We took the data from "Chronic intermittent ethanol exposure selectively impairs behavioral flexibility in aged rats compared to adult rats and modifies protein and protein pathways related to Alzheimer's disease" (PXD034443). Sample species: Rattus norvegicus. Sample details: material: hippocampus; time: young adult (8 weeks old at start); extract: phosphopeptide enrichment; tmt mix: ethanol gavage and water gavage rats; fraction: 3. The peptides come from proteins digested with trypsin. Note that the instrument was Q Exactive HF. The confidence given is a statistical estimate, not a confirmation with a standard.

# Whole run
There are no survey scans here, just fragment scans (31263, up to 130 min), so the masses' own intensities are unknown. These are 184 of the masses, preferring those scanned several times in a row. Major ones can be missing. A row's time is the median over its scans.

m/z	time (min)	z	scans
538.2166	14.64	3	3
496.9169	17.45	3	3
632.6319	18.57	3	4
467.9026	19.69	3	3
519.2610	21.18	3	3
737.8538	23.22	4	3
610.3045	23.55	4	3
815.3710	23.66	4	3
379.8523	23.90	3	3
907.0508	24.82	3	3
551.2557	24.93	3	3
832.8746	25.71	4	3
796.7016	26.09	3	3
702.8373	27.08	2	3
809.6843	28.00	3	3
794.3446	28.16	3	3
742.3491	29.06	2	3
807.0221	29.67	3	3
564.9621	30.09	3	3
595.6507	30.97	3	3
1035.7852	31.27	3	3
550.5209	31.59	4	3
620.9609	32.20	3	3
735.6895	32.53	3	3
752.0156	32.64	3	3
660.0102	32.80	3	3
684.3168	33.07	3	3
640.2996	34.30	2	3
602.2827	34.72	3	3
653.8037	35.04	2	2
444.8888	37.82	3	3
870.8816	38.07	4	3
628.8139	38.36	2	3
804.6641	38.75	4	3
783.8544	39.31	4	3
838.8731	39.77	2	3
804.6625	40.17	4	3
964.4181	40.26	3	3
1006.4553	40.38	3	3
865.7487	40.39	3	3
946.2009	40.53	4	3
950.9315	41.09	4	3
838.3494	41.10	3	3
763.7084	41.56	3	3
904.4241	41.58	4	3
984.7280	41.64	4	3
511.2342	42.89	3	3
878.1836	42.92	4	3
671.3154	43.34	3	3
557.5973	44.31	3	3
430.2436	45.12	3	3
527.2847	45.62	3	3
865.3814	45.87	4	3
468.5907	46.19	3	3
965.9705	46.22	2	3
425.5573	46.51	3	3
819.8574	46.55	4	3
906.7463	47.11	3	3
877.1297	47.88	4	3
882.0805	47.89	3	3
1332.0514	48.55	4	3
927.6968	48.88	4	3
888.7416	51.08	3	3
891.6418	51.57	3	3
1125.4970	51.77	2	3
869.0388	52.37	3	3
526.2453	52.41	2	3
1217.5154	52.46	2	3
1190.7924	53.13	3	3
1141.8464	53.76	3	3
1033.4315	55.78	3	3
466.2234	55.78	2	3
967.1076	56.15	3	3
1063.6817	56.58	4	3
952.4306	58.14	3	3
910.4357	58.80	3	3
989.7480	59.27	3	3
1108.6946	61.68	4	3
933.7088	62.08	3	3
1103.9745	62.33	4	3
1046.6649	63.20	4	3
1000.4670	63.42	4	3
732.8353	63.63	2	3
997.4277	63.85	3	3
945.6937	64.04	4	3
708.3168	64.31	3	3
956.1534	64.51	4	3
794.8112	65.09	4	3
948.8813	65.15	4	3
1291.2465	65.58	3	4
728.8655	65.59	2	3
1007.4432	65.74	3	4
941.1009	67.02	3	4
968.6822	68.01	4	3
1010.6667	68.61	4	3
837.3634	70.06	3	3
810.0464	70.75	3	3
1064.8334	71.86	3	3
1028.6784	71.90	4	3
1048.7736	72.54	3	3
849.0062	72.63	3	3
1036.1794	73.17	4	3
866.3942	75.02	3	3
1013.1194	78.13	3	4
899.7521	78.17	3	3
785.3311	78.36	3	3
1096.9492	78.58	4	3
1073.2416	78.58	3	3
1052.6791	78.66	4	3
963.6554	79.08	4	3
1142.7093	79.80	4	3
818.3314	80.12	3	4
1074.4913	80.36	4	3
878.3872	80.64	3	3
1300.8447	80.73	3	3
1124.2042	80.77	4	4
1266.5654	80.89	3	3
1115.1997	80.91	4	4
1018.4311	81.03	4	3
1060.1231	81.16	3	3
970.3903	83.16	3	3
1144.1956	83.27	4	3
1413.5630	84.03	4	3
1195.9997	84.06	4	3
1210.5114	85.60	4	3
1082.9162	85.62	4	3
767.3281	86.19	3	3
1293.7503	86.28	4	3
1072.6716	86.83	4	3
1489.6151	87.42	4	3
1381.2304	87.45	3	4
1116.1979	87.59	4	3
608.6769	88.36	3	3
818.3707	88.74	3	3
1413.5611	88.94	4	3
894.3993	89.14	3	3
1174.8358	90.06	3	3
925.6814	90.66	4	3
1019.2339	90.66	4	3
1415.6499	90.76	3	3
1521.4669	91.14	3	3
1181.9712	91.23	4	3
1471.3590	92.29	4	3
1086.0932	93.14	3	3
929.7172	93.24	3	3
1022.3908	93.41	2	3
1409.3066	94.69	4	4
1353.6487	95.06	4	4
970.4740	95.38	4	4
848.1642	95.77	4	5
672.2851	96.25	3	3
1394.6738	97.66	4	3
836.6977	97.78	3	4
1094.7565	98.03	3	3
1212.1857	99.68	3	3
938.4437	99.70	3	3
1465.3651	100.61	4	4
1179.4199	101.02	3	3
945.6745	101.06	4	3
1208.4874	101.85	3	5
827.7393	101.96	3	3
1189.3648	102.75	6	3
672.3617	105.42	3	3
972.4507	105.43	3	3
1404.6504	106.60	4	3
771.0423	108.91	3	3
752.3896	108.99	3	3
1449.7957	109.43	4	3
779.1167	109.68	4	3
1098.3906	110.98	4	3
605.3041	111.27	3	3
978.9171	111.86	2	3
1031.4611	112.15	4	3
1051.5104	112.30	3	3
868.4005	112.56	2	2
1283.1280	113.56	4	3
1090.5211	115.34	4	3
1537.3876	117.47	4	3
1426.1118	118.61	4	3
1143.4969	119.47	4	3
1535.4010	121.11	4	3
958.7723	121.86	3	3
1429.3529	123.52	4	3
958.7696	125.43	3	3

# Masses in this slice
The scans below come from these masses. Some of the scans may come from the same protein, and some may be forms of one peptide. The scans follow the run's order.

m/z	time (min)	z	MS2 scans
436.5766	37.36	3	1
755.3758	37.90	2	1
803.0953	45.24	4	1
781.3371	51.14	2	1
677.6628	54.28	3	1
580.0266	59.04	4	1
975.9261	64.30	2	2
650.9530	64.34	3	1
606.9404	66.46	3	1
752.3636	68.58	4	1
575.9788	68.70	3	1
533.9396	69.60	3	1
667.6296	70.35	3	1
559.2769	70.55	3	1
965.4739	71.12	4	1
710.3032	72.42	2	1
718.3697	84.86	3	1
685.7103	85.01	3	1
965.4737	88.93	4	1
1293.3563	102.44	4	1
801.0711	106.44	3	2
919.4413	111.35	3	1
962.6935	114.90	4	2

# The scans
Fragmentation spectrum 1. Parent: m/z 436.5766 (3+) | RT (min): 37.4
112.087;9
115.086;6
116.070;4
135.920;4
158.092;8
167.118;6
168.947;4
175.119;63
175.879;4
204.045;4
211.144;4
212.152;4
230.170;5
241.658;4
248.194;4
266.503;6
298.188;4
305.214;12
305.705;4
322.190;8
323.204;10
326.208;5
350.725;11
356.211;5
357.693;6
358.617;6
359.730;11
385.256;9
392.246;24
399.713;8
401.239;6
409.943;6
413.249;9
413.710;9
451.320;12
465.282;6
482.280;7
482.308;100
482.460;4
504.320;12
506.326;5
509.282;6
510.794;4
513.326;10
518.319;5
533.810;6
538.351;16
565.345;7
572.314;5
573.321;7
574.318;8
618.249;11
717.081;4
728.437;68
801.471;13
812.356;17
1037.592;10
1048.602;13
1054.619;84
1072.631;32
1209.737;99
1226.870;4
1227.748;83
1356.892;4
Peaks accounted for: y1 (175.12), y3 (385.26), y4 (482.31), y4^2 (241.66), b1 (392.25), b3^2 (323.20), b4^2 (413.71), y1-NH3 (158.09), y4-NH3 (465.28), y5-H3PO4 (565.35), b4-H3PO4 (728.44), b5-H3PO4^2 (413.25), b7-H3PO4^2 (518.32), imm R-NH3 (112.09), intact tag (305.21)
What it could be:
1) [+304.2071]-SPRT[+79.9663]PPLR [99%]
Source protein: UBX domain-containing protein 2B (Ubxn2b, P0C627)

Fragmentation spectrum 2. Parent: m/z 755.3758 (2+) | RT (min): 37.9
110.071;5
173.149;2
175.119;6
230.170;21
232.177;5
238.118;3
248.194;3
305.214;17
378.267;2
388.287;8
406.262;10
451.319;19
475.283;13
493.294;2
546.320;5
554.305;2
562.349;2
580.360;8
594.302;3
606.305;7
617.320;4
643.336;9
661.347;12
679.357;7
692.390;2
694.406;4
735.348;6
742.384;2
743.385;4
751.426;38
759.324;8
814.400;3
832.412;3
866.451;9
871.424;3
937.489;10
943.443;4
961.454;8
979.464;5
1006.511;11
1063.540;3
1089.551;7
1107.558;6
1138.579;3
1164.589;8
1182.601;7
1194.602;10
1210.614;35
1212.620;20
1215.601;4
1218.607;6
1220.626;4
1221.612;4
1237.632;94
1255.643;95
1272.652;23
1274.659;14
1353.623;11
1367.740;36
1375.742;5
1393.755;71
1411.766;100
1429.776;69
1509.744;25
Peaks accounted for: y1 (451.32), y2 (580.36), y3 (694.41), y4 (751.43), y5 (866.45), y6 (937.49), b1 (406.26), b4 (759.32), y2-H2O (562.35), y7-H3PO4 (1006.51), b2-H3PO4 (475.28), b3-H3PO4 (546.32), b4-H3PO4 (661.35), b6-H3PO4 (832.41), b7-H3PO4 (961.45), a1 (378.27), prec (1509.74), intact tag (305.21)
What it could be:
1) [+304.2071]-TS[+79.9663]ADGNEK[+304.2071] [99%]
Source protein: 14-3-3 protein gamma (Ywhag, P61983)

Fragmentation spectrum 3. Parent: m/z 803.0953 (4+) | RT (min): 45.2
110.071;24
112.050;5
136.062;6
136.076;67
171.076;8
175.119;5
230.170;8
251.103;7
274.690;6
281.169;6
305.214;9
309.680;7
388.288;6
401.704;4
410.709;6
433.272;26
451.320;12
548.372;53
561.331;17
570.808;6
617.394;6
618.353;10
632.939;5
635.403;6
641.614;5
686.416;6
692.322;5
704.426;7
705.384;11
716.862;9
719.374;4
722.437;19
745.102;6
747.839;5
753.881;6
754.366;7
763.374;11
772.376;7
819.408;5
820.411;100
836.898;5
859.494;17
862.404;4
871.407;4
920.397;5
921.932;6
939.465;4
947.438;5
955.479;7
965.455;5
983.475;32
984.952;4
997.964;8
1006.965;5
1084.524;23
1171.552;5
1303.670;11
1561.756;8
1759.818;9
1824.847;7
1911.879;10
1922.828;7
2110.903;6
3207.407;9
Peaks accounted for: y1 (451.32), y2 (548.37), y2^2 (274.69), y3 (635.40), y4 (722.44), y5 (859.49), y9^2 (692.32), b1 (433.27), b2 (561.33), b3 (618.35), b4 (705.38), b5 (820.41), b6 (983.48), b7 (1084.52), b8 (1171.55), y3-H2O (617.39), y4-H2O (704.43), y10-H2O^2 (747.84), y11-H3PO4^2 (772.38), y12-H3PO4^2 (836.90), y13-H3PO4^2 (920.40), b6-H2O (965.46), a6 (955.48), imm H (110.07), imm Y (136.08), intact tag (305.21)
What it could be:
1) [+304.2071]-QQGSDYTSTS[+79.9663]EEEYGS[+79.9663]HHSSPK[+304.2071] [50%]
2) [+304.2071]-QQGSDYTST[+79.9663]S[+79.9663]EEEYGSHHSSPK[+304.2071] [25%]
3) [+304.2071]-QQGSDYTS[+79.9663]TS[+79.9663]EEEYGSHHSSPK[+304.2071] [5%]
4) [+304.2071]-QQGSDYTST[+79.9663]SEEEYGS[+79.9663]HHSSPK[+304.2071] [5%]
Source protein: Centrosomal protein 170B (Cep170b, D4A1G8)

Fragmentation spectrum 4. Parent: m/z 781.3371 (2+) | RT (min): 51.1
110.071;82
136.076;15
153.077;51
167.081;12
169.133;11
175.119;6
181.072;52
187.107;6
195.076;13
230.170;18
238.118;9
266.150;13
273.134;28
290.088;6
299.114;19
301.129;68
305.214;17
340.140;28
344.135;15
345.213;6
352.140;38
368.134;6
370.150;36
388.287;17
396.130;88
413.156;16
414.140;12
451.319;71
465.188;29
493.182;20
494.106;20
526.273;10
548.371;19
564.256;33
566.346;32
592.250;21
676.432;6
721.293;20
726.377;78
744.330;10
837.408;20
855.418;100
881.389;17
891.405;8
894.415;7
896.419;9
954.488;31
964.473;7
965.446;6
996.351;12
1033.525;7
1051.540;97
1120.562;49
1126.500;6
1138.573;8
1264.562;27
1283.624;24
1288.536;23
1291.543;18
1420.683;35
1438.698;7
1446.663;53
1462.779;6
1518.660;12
Peaks accounted for: no ion series assigned
What it could be: unknown

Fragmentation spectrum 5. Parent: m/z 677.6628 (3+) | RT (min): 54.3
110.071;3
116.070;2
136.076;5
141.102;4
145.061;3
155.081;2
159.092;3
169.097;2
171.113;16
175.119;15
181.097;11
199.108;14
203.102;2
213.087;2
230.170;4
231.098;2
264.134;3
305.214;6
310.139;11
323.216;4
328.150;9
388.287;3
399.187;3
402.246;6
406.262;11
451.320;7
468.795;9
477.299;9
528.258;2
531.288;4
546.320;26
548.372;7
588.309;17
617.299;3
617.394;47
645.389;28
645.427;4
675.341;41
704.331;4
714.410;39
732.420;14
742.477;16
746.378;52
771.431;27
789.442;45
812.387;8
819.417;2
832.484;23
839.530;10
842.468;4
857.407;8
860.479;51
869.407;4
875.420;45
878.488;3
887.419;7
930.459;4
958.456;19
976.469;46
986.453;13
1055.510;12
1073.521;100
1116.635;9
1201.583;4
Peaks accounted for: y1 (175.12), y3 (402.25), y4 (531.29), y5 (588.31), y6 (675.34), y7 (746.38), y8 (875.42), y9 (976.47), y10 (1073.52), y12 (1201.58), b1 (406.26), b2 (477.30), b6 (887.42), b7 (958.46), b8 (1055.51), y8-H2O (857.41), y10-H2O^2 (528.26), b3-H3PO4 (546.32), b4-H3PO4 (645.39), b5-H3PO4 (732.42), b5-H2O (812.39), b6-H3PO4 (789.44), b6-H2O (869.41), b7-H3PO4 (860.48), a7 (930.46), internal AP-CO (141.10), internal SG (145.06), internal AP (169.10), internal PT-CO (171.11), internal PT-H2O (181.10), internal PT (199.11), internal TE-CO (203.10), internal TE-H2O (213.09), internal TE (231.10), internal PTE-H2O (310.14), internal PTE (328.15), internal APTE (399.19), intact tag (305.21)
What it could be:
1) [+304.2071]-TAS[+79.9663]VSGAPTEASGEQVR [98%]
Source protein: Centrosomal protein 170B (Cep170b, D4A1G8)

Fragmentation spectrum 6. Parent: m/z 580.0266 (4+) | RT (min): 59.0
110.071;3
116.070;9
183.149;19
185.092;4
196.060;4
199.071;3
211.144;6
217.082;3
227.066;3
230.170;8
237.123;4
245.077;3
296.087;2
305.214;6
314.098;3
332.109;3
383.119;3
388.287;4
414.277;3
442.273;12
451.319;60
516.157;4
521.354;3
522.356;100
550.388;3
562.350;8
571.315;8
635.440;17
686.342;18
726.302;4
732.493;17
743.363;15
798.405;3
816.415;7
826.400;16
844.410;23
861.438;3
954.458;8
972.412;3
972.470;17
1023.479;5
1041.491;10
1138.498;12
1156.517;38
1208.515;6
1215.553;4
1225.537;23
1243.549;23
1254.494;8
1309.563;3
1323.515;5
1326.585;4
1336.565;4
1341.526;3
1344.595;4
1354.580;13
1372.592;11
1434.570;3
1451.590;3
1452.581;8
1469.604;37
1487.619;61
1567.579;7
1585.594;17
Peaks accounted for: y1 (451.32), y2 (522.36), y3 (635.44), y4 (732.49), b1 (442.27), b2 (571.32), b3 (686.34), b4 (743.36), b5 (844.41), b6 (972.47), b8 (1254.49), b9 (1341.53), b11 (1585.59), b5-H2O (826.40), b6-H2O (954.46), b7-H3PO4 (1041.49), b8-H3PO4 (1156.52), b9-H3PO4 (1243.55), b9-H2O (1323.52), b10-H3PO4 (1372.59), b11-H3PO4 (1487.62), b11-H2O (1567.58), a1 (414.28), a5 (816.42), internal PL-CO (183.15), internal SE-H2O (199.07), internal PL (211.14), internal SE (217.08), internal ED-H2O (227.07), internal ED (245.08), internal DSE-H2O (314.10), internal DSE (332.11), imm H (110.07), intact tag (305.21)
What it could be:
1) [+304.2071]-HEDGTQS[+79.9663]DSEDPLAK[+304.2071] [95%]
Source protein: Centrosomal protein 170B (Cep170b, D4A1G8)

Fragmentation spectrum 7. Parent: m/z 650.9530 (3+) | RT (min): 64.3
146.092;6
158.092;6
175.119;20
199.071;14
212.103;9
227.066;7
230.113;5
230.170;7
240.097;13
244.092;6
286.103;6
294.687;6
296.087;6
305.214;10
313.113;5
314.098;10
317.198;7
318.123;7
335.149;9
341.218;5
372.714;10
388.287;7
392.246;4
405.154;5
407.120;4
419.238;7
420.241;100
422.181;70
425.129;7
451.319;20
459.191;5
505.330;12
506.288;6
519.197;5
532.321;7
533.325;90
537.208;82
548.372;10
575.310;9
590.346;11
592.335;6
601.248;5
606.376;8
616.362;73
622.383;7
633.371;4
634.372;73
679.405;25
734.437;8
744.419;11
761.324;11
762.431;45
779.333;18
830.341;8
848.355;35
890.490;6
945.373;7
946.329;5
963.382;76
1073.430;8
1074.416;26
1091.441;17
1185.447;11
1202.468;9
Peaks accounted for: y1 (175.12), y2 (335.15), y3 (422.18), y4 (537.21), y6 (779.33), y7 (946.33), b1 (420.24), b2 (533.33), b3 (634.37), b4 (762.43), b5 (890.49), y1-NH3 (158.09), y2-NH3 (318.12), y3-NH3 (405.15), y4-H2O (519.20), y6-H2O (761.32), y7-H3PO4 (848.36), y8-H3PO4 (963.38), y9-H3PO4 (1091.44), b3-H2O (616.36), b4-H2O (744.42), a1 (392.25), a2 (505.33), a3 (606.38), a4 (734.44), internal TQ-H2O (212.10), internal TQ (230.11), internal QD (244.09), intact tag (305.21)
What it could be:
1) [+304.2071]-DLTQQDS[+79.9663]ELDSC[+57.0215]R [99%]
Source protein: Centrosomal protein 170B (Cep170b, D4A1G8)

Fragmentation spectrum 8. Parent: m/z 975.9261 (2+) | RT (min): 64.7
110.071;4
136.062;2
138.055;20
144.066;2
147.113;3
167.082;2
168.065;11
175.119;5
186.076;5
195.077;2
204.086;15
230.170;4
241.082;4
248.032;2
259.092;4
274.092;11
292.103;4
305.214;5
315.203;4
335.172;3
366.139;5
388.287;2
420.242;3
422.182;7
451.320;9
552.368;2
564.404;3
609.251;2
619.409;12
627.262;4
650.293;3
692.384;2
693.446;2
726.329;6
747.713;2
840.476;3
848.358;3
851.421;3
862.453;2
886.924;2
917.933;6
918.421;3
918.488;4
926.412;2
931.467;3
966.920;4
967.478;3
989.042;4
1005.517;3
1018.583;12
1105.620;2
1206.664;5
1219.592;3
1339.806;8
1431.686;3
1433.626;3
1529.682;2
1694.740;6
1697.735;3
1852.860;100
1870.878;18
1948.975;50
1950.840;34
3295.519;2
The same neutral mass as scan 7, in a different charge state and at about the same time. Recurring here: that scan's b1, y1 and y3.
Peaks accounted for: y1 (175.12), y3 (422.18), y5 (650.29), b1 (420.24), b6 (1005.52), b10 (1529.68), y7-H3PO4 (848.36), y12-H3PO4 (1433.63), b10-H3PO4 (1431.69), prec-H2O^2 (966.92), prec (1950.84), intact tag (305.21)
What it could be:
1) [+304.2071]-DLTQQDS[+79.9663]ELDSC[+57.0215]R [90%]
Source protein: Centrosomal protein 170B (Cep170b, D4A1G8)

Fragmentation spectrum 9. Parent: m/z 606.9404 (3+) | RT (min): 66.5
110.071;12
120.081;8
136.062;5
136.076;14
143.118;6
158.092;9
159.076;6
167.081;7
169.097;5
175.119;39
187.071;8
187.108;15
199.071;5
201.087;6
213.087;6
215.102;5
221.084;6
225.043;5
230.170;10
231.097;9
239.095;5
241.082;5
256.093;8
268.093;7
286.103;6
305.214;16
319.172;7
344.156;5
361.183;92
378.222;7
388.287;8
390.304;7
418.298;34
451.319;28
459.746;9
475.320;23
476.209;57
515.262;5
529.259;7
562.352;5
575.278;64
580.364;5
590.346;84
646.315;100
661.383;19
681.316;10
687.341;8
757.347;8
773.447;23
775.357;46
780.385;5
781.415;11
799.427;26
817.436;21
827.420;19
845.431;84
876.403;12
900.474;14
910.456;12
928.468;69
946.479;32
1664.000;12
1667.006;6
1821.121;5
Peaks accounted for: y1 (175.12), y3 (361.18), y4 (476.21), y5 (575.28), y6 (646.32), y7 (775.36), y8 (876.40), b1 (418.30), b2 (475.32), b3 (590.35), b4 (661.38), y1-NH3 (158.09), y3-NH3 (344.16), y7-H2O (757.35), b6-H3PO4 (845.43), b7-H3PO4 (946.48), a1 (390.30), a3 (562.35), internal DA-CO (159.08), internal DA (187.07), internal VD-CO (187.11), internal EA (201.09), internal TE-H2O (213.09), internal VD (215.10), internal TE (231.10), intact tag (305.21)
What it could be:
1) [+304.2071]-LGDAS[+79.9663]DTEAVDGER [99%]
Source protein: Centrosomal protein 170B (Cep170b, D4A1G8)

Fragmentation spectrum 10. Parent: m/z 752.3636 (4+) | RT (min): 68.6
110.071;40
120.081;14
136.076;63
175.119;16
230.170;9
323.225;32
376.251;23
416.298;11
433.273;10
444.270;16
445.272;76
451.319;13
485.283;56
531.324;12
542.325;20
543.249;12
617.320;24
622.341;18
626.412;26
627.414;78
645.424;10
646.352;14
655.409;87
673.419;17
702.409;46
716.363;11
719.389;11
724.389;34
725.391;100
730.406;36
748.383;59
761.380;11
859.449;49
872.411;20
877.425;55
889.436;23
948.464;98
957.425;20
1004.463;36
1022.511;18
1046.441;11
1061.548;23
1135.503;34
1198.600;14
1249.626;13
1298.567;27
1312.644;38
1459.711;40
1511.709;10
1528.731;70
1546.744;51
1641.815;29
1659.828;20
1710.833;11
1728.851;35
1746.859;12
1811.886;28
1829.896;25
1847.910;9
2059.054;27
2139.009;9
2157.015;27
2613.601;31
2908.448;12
Peaks accounted for: y1 (175.12), y4 (485.28), y5 (622.34), y9 (1046.44), b4 (719.39), b8 (1198.60), b9 (1312.64), b10 (1459.71), b11 (1546.74), b12 (1659.83), b13 (1746.86), b14 (1847.91), y7-H3PO4 (748.38), y8-H3PO4 (877.43), y9-H3PO4 (948.46), y10-H3PO4 (1061.55), y12-H3PO4 (1249.63), b11-H2O (1528.73), b12-H2O (1641.82), b13-H2O (1728.85), b14-H2O (1829.90), imm H (110.07), imm F (120.08)
What it could be:
1) [+304.2071]-TPSELHNDNFSLSTIAEGS[+79.9663]HPNVR [99%]
Source protein: Chondroitin sulfate proteoglycan 5 (Cspg5, Q9ERQ6)

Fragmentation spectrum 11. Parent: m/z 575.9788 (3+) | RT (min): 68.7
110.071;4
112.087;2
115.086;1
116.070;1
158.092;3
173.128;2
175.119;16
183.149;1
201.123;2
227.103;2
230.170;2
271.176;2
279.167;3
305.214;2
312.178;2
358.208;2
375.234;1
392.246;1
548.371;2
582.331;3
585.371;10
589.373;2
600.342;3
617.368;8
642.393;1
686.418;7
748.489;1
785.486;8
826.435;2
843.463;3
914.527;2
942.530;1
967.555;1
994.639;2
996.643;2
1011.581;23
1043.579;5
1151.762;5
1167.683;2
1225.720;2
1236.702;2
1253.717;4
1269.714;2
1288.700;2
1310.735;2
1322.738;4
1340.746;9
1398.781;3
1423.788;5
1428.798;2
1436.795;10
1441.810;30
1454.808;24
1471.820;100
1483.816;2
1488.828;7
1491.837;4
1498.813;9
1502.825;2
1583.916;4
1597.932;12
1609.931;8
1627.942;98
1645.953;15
Peaks accounted for: y1 (175.12), y3 (375.23), y5 (585.37), y6 (686.42), y7 (785.49), y8 (914.53), y9 (1011.58), y10 (1167.68), b1 (392.25), y1-NH3 (158.09), y2-NH3 (271.18), y3-NH3 (358.21), y11-H3PO4 (1236.70), b3-H3PO4 (617.37), b5-H3PO4 (843.46), b6-H3PO4 (942.53), b7-H3PO4 (1043.58), b9-H3PO4 (1253.72), b10-H3PO4 (1340.75), imm R-NH3 (112.09), intact tag (305.21)
What it could be:
1) [+304.2071]-SS[+79.9663]RPEVTPISLR [95%]
Source protein: Growth arrest-specific 2 like 1 (Predicted), isoform CRA_b (Gas2l1, A6IKK5)

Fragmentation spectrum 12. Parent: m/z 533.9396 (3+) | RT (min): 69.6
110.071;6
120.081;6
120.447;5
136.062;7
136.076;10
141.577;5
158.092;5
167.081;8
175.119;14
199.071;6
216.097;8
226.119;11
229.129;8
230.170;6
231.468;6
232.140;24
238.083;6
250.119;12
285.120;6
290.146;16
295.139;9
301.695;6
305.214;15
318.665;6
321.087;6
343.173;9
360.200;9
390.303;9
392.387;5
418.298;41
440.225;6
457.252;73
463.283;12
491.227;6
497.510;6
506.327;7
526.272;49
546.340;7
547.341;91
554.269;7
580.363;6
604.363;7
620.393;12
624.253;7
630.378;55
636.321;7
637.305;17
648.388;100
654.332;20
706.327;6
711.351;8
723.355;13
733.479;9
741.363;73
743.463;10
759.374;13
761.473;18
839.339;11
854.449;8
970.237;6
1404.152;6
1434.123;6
Peaks accounted for: y1 (175.12), y2 (232.14), y3 (360.20), y4 (457.25), y4^2 (229.13), y5 (624.25), y7 (839.34), b1 (418.30), b2 (547.34), b3 (648.39), b4 (761.47), y1-NH3 (158.09), y3-NH3 (343.17), y4-NH3 (440.23), y5-H3PO4 (526.27), y6-H3PO4 (654.33), y7-H3PO4 (741.36), y8-H3PO4 (854.45), b3-H2O (630.38), b4-H2O (743.46), a1 (390.30), a3 (620.39), a4 (733.48), internal SQ (216.10), internal PQ (226.12), intact tag (305.21)
What it could be:
1) [+304.2071]-LETLSQS[+79.9663]PQGR [99%]
Source protein: Poly(rC) binding protein 1 (Pcbp1, A0A8I6AH91)

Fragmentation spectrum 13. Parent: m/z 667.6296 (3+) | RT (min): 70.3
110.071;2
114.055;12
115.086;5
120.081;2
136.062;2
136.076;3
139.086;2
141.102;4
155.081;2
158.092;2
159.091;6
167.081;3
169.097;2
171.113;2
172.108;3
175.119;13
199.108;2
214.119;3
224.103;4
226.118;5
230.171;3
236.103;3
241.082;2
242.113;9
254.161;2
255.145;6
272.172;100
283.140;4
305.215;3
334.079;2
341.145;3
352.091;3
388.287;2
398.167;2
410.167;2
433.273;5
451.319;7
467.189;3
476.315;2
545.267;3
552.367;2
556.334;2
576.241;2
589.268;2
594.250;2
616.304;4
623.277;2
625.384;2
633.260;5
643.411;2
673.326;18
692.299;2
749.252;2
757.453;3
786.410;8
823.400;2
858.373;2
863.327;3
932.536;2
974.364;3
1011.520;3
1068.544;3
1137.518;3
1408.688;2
Peaks accounted for: y1 (175.12), y2 (272.17), y5 (545.27), y6 (616.30), y7 (673.33), y8 (786.41), y10 (1011.52), y11 (1068.54), y15 (1408.69), b1 (114.06), b2 (242.11), y1-NH3 (158.09), y2-H2O (254.16), y2-NH3 (255.15), b2-H2O (224.10), a2 (214.12), internal PG (155.08), internal LG (171.11), internal QP (226.12), internal GPQ (283.14), internal PSS[+79.9663]-H2O (334.08), internal PGGE (341.15), internal PSS[+79.9663] (352.09), internal PGGEG (398.17)
What it could be:
1) [+42.0106]-AQPSS[+79.9663]PGGEGPQLGATGDPR [70%]
2) [+42.0106]-AQPS[+79.9663]SPGGEGPQLGATGDPR [25%]
Source protein: Spire-type actin nucleation factor 1 (Spire1, A0A0G2JZR0)

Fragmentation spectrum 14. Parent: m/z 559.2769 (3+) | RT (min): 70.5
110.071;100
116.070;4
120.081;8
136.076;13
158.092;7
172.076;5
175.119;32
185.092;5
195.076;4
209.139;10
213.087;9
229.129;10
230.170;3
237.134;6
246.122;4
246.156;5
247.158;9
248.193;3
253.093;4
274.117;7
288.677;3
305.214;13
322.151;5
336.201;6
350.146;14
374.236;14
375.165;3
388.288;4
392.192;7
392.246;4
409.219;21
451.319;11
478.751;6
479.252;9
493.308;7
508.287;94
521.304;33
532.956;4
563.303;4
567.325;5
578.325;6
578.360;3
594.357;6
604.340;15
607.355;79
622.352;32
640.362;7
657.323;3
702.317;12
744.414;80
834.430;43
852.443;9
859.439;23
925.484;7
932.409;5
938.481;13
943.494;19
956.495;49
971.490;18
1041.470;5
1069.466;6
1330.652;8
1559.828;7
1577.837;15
Peaks accounted for: y1 (175.12), y2 (246.16), y3 (409.22), y4 (508.29), y5 (607.36), y6 (744.41), y7 (859.44), y8 (956.50), y8^2 (478.75), b5 (932.41), b6 (1069.47), y1-NH3 (158.09), y2-NH3 (229.13), y3-NH3 (392.19), y8-H2O (938.48), b2-H3PO4 (521.30), b3-H3PO4 (622.35), b3-H2O (702.32), b5-H3PO4 (834.43), b6-H3PO4 (971.49), a6 (1041.47), internal PD-CO (185.09), internal HV-CO (209.14), internal PD (213.09), internal HV (237.13), internal DH (253.09), internal HVV (336.20), internal PDH (350.15), imm H (110.07), imm F (120.08), imm Y (136.08), intact tag (305.21)
What it could be:
1) [+304.2071]-S[+79.9663]FTPDHVVYAR [50%]
2) [+304.2071]-SFT[+79.9663]PDHVVYAR [45%]
Source protein: Caveolae-associated protein 1 (Cavin1, P85125)

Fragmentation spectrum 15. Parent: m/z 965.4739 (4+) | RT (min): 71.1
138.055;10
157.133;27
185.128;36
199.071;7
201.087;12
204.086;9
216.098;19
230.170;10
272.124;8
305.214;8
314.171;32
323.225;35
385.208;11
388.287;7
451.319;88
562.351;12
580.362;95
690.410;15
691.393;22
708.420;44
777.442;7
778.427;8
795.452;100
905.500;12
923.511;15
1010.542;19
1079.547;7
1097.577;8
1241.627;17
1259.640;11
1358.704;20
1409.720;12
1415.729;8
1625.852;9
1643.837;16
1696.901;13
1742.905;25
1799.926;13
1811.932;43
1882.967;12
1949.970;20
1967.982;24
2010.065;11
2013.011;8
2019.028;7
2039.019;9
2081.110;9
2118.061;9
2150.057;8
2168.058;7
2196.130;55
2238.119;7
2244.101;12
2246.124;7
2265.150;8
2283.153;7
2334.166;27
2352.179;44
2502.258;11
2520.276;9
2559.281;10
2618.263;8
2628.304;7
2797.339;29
Peaks accounted for: y1 (451.32), y2 (580.36), y3 (708.42), y4 (795.45), y5 (923.51), y6 (1010.54), y7 (1097.58), y9 (1241.63), y11 (1409.72), b13 (1643.84), b14 (1742.91), b15 (1799.93), b17 (2010.07), b18 (2081.11), b19 (2196.13), b20 (2283.15), b23 (2618.26), y2-H2O (562.35), y3-H2O (690.41), y3-NH3 (691.39), y4-H2O (777.44), y4-NH3 (778.43), y5-H2O (905.50), y19-H3PO4 (2118.06), b20-H2O (2265.15), b21-H3PO4 (2352.18), b23-H3PO4 (2520.28), internal IA-CO (157.13), internal IA (185.13), internal AE (201.09), internal SQ (216.10), internal AEA (272.12), intact tag (305.21)
What it could be:
1) [+304.2071]-LAEAPSC[+57.0215]SVSISHVGPIADSS[+79.9663]PAGSSSQSQEK[+304.2071] [85%]
2) [+304.2071]-LAEAPSC[+57.0215]SVSISHVGPIADS[+79.9663]SPAGSSSQSQEK[+304.2071] [10%]
Source protein: PHD finger protein 24 (Phf24, A0A8I6GMB9)

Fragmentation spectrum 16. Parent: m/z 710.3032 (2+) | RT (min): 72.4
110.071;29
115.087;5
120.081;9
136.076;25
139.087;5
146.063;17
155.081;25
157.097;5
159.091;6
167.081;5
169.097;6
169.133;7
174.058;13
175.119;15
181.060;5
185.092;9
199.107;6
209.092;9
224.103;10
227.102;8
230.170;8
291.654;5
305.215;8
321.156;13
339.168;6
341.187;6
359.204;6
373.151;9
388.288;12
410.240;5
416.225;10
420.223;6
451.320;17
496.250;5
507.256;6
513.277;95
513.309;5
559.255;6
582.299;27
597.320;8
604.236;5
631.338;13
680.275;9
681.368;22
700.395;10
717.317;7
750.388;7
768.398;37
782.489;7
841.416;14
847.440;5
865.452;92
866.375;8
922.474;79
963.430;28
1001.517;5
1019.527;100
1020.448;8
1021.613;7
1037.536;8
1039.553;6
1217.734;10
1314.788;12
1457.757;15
Peaks accounted for: y1 (175.12), y3 (359.20), y4 (416.23), y5 (513.28), y6 (680.28), y8 (866.38), y9 (963.43), y10 (1020.45), y11^2 (559.26), b1 (174.06), y5-NH3 (496.25), y6-H3PO4 (582.30), y6-H3PO4^2 (291.65), y7-H3PO4 (681.37), y8-H3PO4 (768.40), y9-H3PO4 (865.45), y10-H3PO4 (922.47), y11-H3PO4 (1019.53), a1 (146.06), internal PG (155.08), internal PS-CO (157.10), internal PS-H2O (167.08), internal PS (185.09), internal EP-CO (199.11), internal EP-H2O (209.09), internal EP (227.10), internal PGPS (339.17)
What it could be:
1) [+42.0106]-MEPGPSVS[+79.9663]PGPSR [99%]
Source protein: E3 ubiquitin-protein ligase TRIM35 (Trim35, Q5RKG6)

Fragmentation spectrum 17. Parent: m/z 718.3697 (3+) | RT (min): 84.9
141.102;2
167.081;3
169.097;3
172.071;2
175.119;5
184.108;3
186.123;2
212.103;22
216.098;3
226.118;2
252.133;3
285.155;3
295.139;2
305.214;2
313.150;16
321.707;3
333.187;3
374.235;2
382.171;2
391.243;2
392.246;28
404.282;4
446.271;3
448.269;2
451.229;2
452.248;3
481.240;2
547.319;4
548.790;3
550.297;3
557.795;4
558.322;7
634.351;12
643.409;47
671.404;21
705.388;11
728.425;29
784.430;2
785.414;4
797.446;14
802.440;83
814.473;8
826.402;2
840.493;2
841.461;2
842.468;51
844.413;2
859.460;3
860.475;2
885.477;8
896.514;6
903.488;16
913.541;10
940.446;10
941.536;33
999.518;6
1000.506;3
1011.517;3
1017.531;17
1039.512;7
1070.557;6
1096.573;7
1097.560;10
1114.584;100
Peaks accounted for: y1 (175.12), y3 (333.19), y4 (446.27), y5 (547.32), y6 (634.35), y7 (705.39), y8 (802.44), y9 (903.49), y9^2 (452.25), y10 (1017.53), y11 (1114.58), y11^2 (557.80), b1 (392.25), b5 (826.40), b6 (940.45), b7 (1039.51), y8-H2O (784.43), y8-NH3 (785.41), y9-H2O (885.48), y10-H2O (999.52), y10-NH3 (1000.51), y11-H2O (1096.57), y11-NH3 (1097.56), y11-H2O^2 (548.79), b3-H3PO4 (558.32), b4-H3PO4 (671.40), b5-H3PO4 (728.43), b6-H3PO4 (842.47), b7-H3PO4 (941.54), a7 (1011.52), internal PA-CO (141.10), internal PA (169.10), internal GN (172.07), internal PN-CO (184.11), internal PN (212.10), internal NT (216.10), internal LGN (285.16), internal PNT-H2O (295.14), internal PNT (313.15), internal PNTPA (481.24), intact tag (305.21)
What it could be:
1) [+304.2071]-SPS[+79.9663]LGNVPNTPASTISAR [95%]
Source protein: Centrosomal protein 170B (Cep170b, D4A1G8)

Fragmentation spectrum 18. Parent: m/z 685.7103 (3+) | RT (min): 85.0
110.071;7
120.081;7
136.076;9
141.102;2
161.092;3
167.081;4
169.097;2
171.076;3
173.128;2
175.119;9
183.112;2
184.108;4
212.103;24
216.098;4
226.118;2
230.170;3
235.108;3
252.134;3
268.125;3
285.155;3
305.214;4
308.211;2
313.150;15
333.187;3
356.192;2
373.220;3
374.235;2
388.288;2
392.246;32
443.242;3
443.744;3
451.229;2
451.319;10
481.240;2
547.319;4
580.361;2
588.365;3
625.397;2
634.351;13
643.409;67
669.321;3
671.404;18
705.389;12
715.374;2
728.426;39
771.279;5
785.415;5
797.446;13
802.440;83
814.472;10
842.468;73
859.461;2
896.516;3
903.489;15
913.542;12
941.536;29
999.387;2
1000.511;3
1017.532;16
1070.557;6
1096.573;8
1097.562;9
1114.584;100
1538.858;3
Against scan 17, this peptide measures about 97.98 Da lighter. The peaks in common include scan 17's y3, y5, y6, y7, y8, y9, y10 and y11. Shifted by that mass: scan 17's b5 to 728.43, b6 to 842.47, b7 to 941.54.
Peaks accounted for: y1 (175.12), y3 (333.19), y5 (547.32), y6 (634.35), y7 (705.39), y8 (802.44), y9 (903.49), y10 (1017.53), y11 (1114.58), b1 (392.25), b4 (671.40), b5 (728.43), b6 (842.47), b7 (941.54), y8-NH3 (785.42), y9-H2O^2 (443.24), y10-NH3 (1000.51), y11-H2O (1096.57), y11-NH3 (1097.56), a4 (643.41), a6 (814.47), a7 (913.54), internal PA-CO (141.10), internal PS[-18.0106] (167.08), internal PA (169.10), internal S[-18.0106]L (183.11), internal PN-CO (184.11), internal PN (212.10), internal NT (216.10), internal LGN (285.16), internal PNT (313.15), internal PS[-18.0106]LGN (451.23), internal PNTPA (481.24), intact tag (305.21)
What it could be:
1) [+304.2071]-SPS[-18.0106]LGNVPNTPASTISAR [85%]
Source protein: Centrosomal protein 170B (Cep170b, D4A1G8)

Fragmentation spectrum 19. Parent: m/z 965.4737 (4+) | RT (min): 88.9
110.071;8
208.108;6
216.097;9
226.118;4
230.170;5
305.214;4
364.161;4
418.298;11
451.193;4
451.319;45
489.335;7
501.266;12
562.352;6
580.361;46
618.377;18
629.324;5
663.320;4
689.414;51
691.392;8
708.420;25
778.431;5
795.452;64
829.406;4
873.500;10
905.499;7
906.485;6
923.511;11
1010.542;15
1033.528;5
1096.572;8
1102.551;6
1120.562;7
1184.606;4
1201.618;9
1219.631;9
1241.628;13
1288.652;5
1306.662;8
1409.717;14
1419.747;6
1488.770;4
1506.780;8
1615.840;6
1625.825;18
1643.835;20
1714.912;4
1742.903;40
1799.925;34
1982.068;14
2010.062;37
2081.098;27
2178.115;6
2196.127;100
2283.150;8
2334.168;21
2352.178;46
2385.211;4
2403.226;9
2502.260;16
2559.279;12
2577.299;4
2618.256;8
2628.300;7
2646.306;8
The same precursor as scan 15, but 18 min later. The peaks in common include that scan's y1, y2, y3, y4, y5, y6, y9 and y11.
Peaks accounted for: y1 (451.32), y2 (580.36), y3 (708.42), y4 (795.45), y5 (923.51), y6 (1010.54), y8 (1184.61), y9 (1241.63), y11 (1409.72), b1 (418.30), b2 (489.34), b3 (618.38), b4 (689.41), b6 (873.50), b7 (1033.53), b8 (1120.56), b9 (1219.63), b10 (1306.66), b11 (1419.75), b12 (1506.78), b13 (1643.84), b14 (1742.90), b15 (1799.93), b17 (2010.06), b18 (2081.10), b19 (2196.13), b20 (2283.15), b23 (2618.26), y2-H2O (562.35), y3-NH3 (691.39), y4-NH3 (778.43), y5-H2O (905.50), y5-NH3 (906.49), b8-H2O (1102.55), b9-H2O (1201.62), b10-H2O (1288.65), b12-H2O (1488.77), b13-H2O (1625.83), b19-H2O (2178.12), b21-H3PO4 (2352.18), b24-H3PO4 (2577.30), a13 (1615.84), a14 (1714.91), a17 (1982.07), internal SQ (216.10), internal PAG (226.12), imm H (110.07), intact tag (305.21)
What it could be:
1) [+304.2071]-LAEAPSC[+57.0215]SVSISHVGPIADSS[+79.9663]PAGSSSQSQEK[+304.2071] [90%]
2) [+304.2071]-LAEAPSC[+57.0215]SVSISHVGPIADS[+79.9663]SPAGSSSQSQEK[+304.2071] [5%]
Source protein: PHD finger protein 24 (Phf24, A0A8I6GMB9)

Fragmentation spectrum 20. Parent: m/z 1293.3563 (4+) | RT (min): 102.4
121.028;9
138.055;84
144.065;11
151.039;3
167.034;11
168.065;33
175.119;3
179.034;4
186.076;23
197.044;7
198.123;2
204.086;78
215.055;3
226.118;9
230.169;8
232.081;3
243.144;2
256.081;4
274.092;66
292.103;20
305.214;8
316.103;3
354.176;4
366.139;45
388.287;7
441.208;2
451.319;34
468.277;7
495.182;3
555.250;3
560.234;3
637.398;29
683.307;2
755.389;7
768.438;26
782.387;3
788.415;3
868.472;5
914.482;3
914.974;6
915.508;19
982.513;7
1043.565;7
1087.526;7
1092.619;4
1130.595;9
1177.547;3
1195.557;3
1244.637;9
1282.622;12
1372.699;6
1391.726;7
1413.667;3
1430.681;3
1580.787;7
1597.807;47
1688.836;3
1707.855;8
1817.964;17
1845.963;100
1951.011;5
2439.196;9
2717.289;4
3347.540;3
Peaks accounted for: y1 (451.32), y2 (637.40), y3 (768.44), y4 (915.51), y5 (1043.57), y6 (1130.60), y7 (1244.64), y8 (1372.70), y10 (1597.81), b1 (468.28), b4 (755.39), b5 (868.47), b6 (982.51), b9 (1282.62), b10 (1413.67), b11 (1845.96), y10-NH3 (1580.79), y11-H2O (1707.86), b11-H2O^2 (914.48), b11-NH3^2 (914.97), b25-H3PO4 (3347.54), a11 (1817.96), internal QPQ (354.18), internal PQQNS (555.25), internal PPSYD (560.23), internal PQQNSQ (683.31), intact tag (305.21)
What it could be:
1) [+304.2071]-YGTELNQGDMK[+304.2071]PPSYDS[+79.9663]DEGNETEVQPQQNSQFMWK[+304.2071] [35%]
2) [+304.2071]-YGTELNQGDMK[+304.2071]PPS[+79.9663]YDSDEGNETEVQPQQNSQFMWK[+304.2071] [35%]
3) [+304.2071]-YGTELNQGDMK[+304.2071]PPSYDSDEGNET[+79.9663]EVQPQQNSQFMWK[+304.2071] [15%]
Source protein: Striatin (Strn, P70483)

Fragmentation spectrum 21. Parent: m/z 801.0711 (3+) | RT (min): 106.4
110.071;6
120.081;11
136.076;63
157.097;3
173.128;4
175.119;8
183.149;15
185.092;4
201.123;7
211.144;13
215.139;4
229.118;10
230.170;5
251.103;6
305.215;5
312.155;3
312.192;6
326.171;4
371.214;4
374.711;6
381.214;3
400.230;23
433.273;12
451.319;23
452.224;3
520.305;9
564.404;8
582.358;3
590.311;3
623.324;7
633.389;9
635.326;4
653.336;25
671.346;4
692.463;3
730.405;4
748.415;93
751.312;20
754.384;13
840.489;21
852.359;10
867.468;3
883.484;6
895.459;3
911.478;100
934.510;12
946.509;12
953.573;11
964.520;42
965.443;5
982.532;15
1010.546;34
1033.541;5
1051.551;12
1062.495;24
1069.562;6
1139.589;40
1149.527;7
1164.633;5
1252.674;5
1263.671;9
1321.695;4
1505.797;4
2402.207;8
Peaks accounted for: y1 (175.12), y3 (400.23), y6 (751.31), y7 (852.36), y8 (965.44), y9 (1062.50), y10 (1149.53), b1 (433.27), b2 (520.31), b3 (633.39), b4 (748.42), b5 (911.48), b6 (1010.55), b7 (1139.59), b8 (1252.67), y6-H3PO4 (653.34), y7-H3PO4 (754.38), y8-H3PO4 (867.47), y9-H3PO4 (964.52), y10-H3PO4 (1051.55), y11-H3PO4 (1164.63), b4-H2O (730.41), b9-H2O (1321.70), a5 (883.48), internal SP-CO (157.10), internal SL-CO (173.13), internal PL-CO (183.15), internal SP (185.09), internal SL (201.12), internal PL (211.14), internal LT (215.14), internal LD (229.12), internal PLT (312.19), imm Y (136.08), intact tag (305.22)
What it could be:
1) [+304.2071]-QSLDYVELSPLTPSS[+79.9663]PQR [90%]
2) [+304.2071]-QSLDYVELSPLTPS[+79.9663]SPQR [10%]
Source protein: TRIO and F-actin binding protein (Triobp, A0ABK0LC42)

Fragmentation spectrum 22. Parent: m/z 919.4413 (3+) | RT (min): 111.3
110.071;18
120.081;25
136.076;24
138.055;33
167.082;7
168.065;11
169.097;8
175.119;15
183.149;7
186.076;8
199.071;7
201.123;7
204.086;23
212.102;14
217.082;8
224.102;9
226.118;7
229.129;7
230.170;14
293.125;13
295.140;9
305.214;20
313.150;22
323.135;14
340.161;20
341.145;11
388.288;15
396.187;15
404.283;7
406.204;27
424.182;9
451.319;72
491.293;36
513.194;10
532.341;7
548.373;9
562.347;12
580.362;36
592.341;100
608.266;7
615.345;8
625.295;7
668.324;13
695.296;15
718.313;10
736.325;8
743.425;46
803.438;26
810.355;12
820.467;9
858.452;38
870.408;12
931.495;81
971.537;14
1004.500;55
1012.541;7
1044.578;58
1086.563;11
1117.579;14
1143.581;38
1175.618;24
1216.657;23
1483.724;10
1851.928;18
Peaks accounted for: y1 (451.32), y2 (580.36), y3 (743.43), y4 (858.45), y5 (971.54), y6 (1086.56), y7 (1143.58), b1 (491.29), b2 (592.34), b4 (803.44), b5 (931.50), b6 (1044.58), b7 (1175.62), y2-H2O (562.35), y11-H3PO4 (1483.72), internal PN (212.10), internal TPN-H2O (295.14), internal TPN (313.15), internal PNQ (340.16), imm Y (136.08), intact tag (305.21)
What it could be:
1) [+304.2071]-WTPNQLMN[+0.9840]GS[+79.9663]VGDLDYEK[+304.2071] [90%]
Source protein: Small G protein signaling modulator 1 (Sgsm1, A0A8I6A6E1)

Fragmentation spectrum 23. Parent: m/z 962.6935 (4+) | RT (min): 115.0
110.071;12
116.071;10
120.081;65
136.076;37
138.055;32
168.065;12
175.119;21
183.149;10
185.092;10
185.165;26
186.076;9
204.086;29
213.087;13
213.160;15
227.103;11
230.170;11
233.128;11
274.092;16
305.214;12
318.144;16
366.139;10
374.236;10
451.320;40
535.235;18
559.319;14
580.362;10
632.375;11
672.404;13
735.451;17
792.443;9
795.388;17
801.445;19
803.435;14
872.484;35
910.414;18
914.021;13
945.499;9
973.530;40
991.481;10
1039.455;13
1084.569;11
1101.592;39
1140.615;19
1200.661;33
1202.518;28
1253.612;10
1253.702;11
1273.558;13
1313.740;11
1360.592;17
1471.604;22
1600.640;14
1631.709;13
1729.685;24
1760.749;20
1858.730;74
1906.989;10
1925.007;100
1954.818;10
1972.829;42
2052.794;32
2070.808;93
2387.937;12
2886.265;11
Peaks accounted for: y1 (175.12), y5 (559.32), y6 (672.40), y7 (801.45), y8 (872.48), y9 (973.53), y10 (1101.59), y11 (1200.66), y12 (1313.74), b6 (945.50), b10 (1471.60), b11 (1600.64), b12 (1729.69), b13 (1858.73), b15 (2070.81), b18 (2387.94), y10-NH3 (1084.57), b12-H3PO4 (1631.71), b13-H3PO4 (1760.75), b15-H3PO4 (1972.83), b15-H2O (2052.79), internal PD-CO (185.09), internal IV-CO (185.17), internal PD (213.09), internal IV (213.16), internal EP (227.10), internal PYG (318.14), imm F (120.08), imm Y (136.08), intact tag (305.21)
What it could be:
1) [+304.2071]-SQGPRDT[+79.9663]DDDEEEPDPYGFIVQTAEIAEIAR [70%]
2) [+304.2071]-S[+79.9663]QGPRDTDDDEEEPDPYGFIVQTAEIAEIAR [30%]
Source protein: Centrosomal protein 170B (Cep170b, D4A1G8)

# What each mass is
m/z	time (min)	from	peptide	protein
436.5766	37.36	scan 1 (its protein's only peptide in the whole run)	[+304.2071]-SPRT[+79.9663]PPLR	Ubxn2b (rests on one peptide)
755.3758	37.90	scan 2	[+304.2071]-TS[+79.9663]ADGNEK[+304.2071]	Ywhag
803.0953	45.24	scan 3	[+304.2071]-QQGSDYTSTS[+79.9663]EEEYGS[+79.9663]HHSSPK[+304.2071] (site uncertain)	Cep170b
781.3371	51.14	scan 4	unassigned	-
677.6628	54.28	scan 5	[+304.2071]-TAS[+79.9663]VSGAPTEASGEQVR	Cep170b
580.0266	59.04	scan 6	[+304.2071]-HEDGTQS[+79.9663]DSEDPLAK[+304.2071]	Cep170b
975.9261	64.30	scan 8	[+304.2071]-DLTQQDS[+79.9663]ELDSC[+57.0215]R	Cep170b
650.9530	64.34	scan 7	[+304.2071]-DLTQQDS[+79.9663]ELDSC[+57.0215]R	Cep170b
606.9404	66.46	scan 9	[+304.2071]-LGDAS[+79.9663]DTEAVDGER	Cep170b
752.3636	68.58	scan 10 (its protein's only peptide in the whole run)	[+304.2071]-TPSELHNDNFSLSTIAEGS[+79.9663]HPNVR	Cspg5 (rests on one peptide)
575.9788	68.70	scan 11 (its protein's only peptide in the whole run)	[+304.2071]-SS[+79.9663]RPEVTPISLR	Gas2l1 (rests on one peptide)
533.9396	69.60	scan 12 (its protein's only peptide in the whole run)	[+304.2071]-LETLSQS[+79.9663]PQGR	Pcbp1 (rests on one peptide)
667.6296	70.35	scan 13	[+42.0106]-AQPSS[+79.9663]PGGEGPQLGATGDPR (site uncertain)	Spire1
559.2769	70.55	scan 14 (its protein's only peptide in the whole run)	[+304.2071]-S[+79.9663]FTPDHVVYAR (site uncertain)	Cavin1 (rests on one peptide)
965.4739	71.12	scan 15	[+304.2071]-LAEAPSC[+57.0215]SVSISHVGPIADSS[+79.9663]PAGSSSQSQEK[+304.2071] (site uncertain)	Phf24
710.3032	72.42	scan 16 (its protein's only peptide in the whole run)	[+42.0106]-MEPGPSVS[+79.9663]PGPSR	Trim35 (rests on one peptide)
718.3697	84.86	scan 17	[+304.2071]-SPS[+79.9663]LGNVPNTPASTISAR	Cep170b
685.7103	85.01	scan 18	[+304.2071]-SPS[-18.0106]LGNVPNTPASTISAR	Cep170b
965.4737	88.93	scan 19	[+304.2071]-LAEAPSC[+57.0215]SVSISHVGPIADSS[+79.9663]PAGSSSQSQEK[+304.2071] (site uncertain)	Phf24
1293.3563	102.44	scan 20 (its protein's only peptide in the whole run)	[+304.2071]-YGTELNQGDMK[+304.2071]PPSYDS[+79.9663]DEGNETEVQPQQNSQFMWK[+304.2071] (site uncertain)	Strn (rests on one peptide)
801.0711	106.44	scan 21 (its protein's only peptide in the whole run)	[+304.2071]-QSLDYVELSPLTPSS[+79.9663]PQR (site uncertain)	Triobp (rests on one peptide)
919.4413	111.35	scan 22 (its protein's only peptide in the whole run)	[+304.2071]-WTPNQLMN[+0.9840]GS[+79.9663]VGDLDYEK[+304.2071]	Sgsm1 (rests on one peptide)
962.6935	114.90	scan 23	[+304.2071]-SQGPRDT[+79.9663]DDDEEEPDPYGFIVQTAEIAEIAR (site uncertain)	Cep170b

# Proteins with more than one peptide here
- Scans 3, 5, 6, 7, 8, 9, 17, 18 and 23: 7 peptides of Centrosomal protein 170B (Cep170b, D4A1G8). These scans cover residues 197-209, 354-385, 1118-1131, 1239-1260, 1283-1313 and 1347-1364 of its 1575 residues.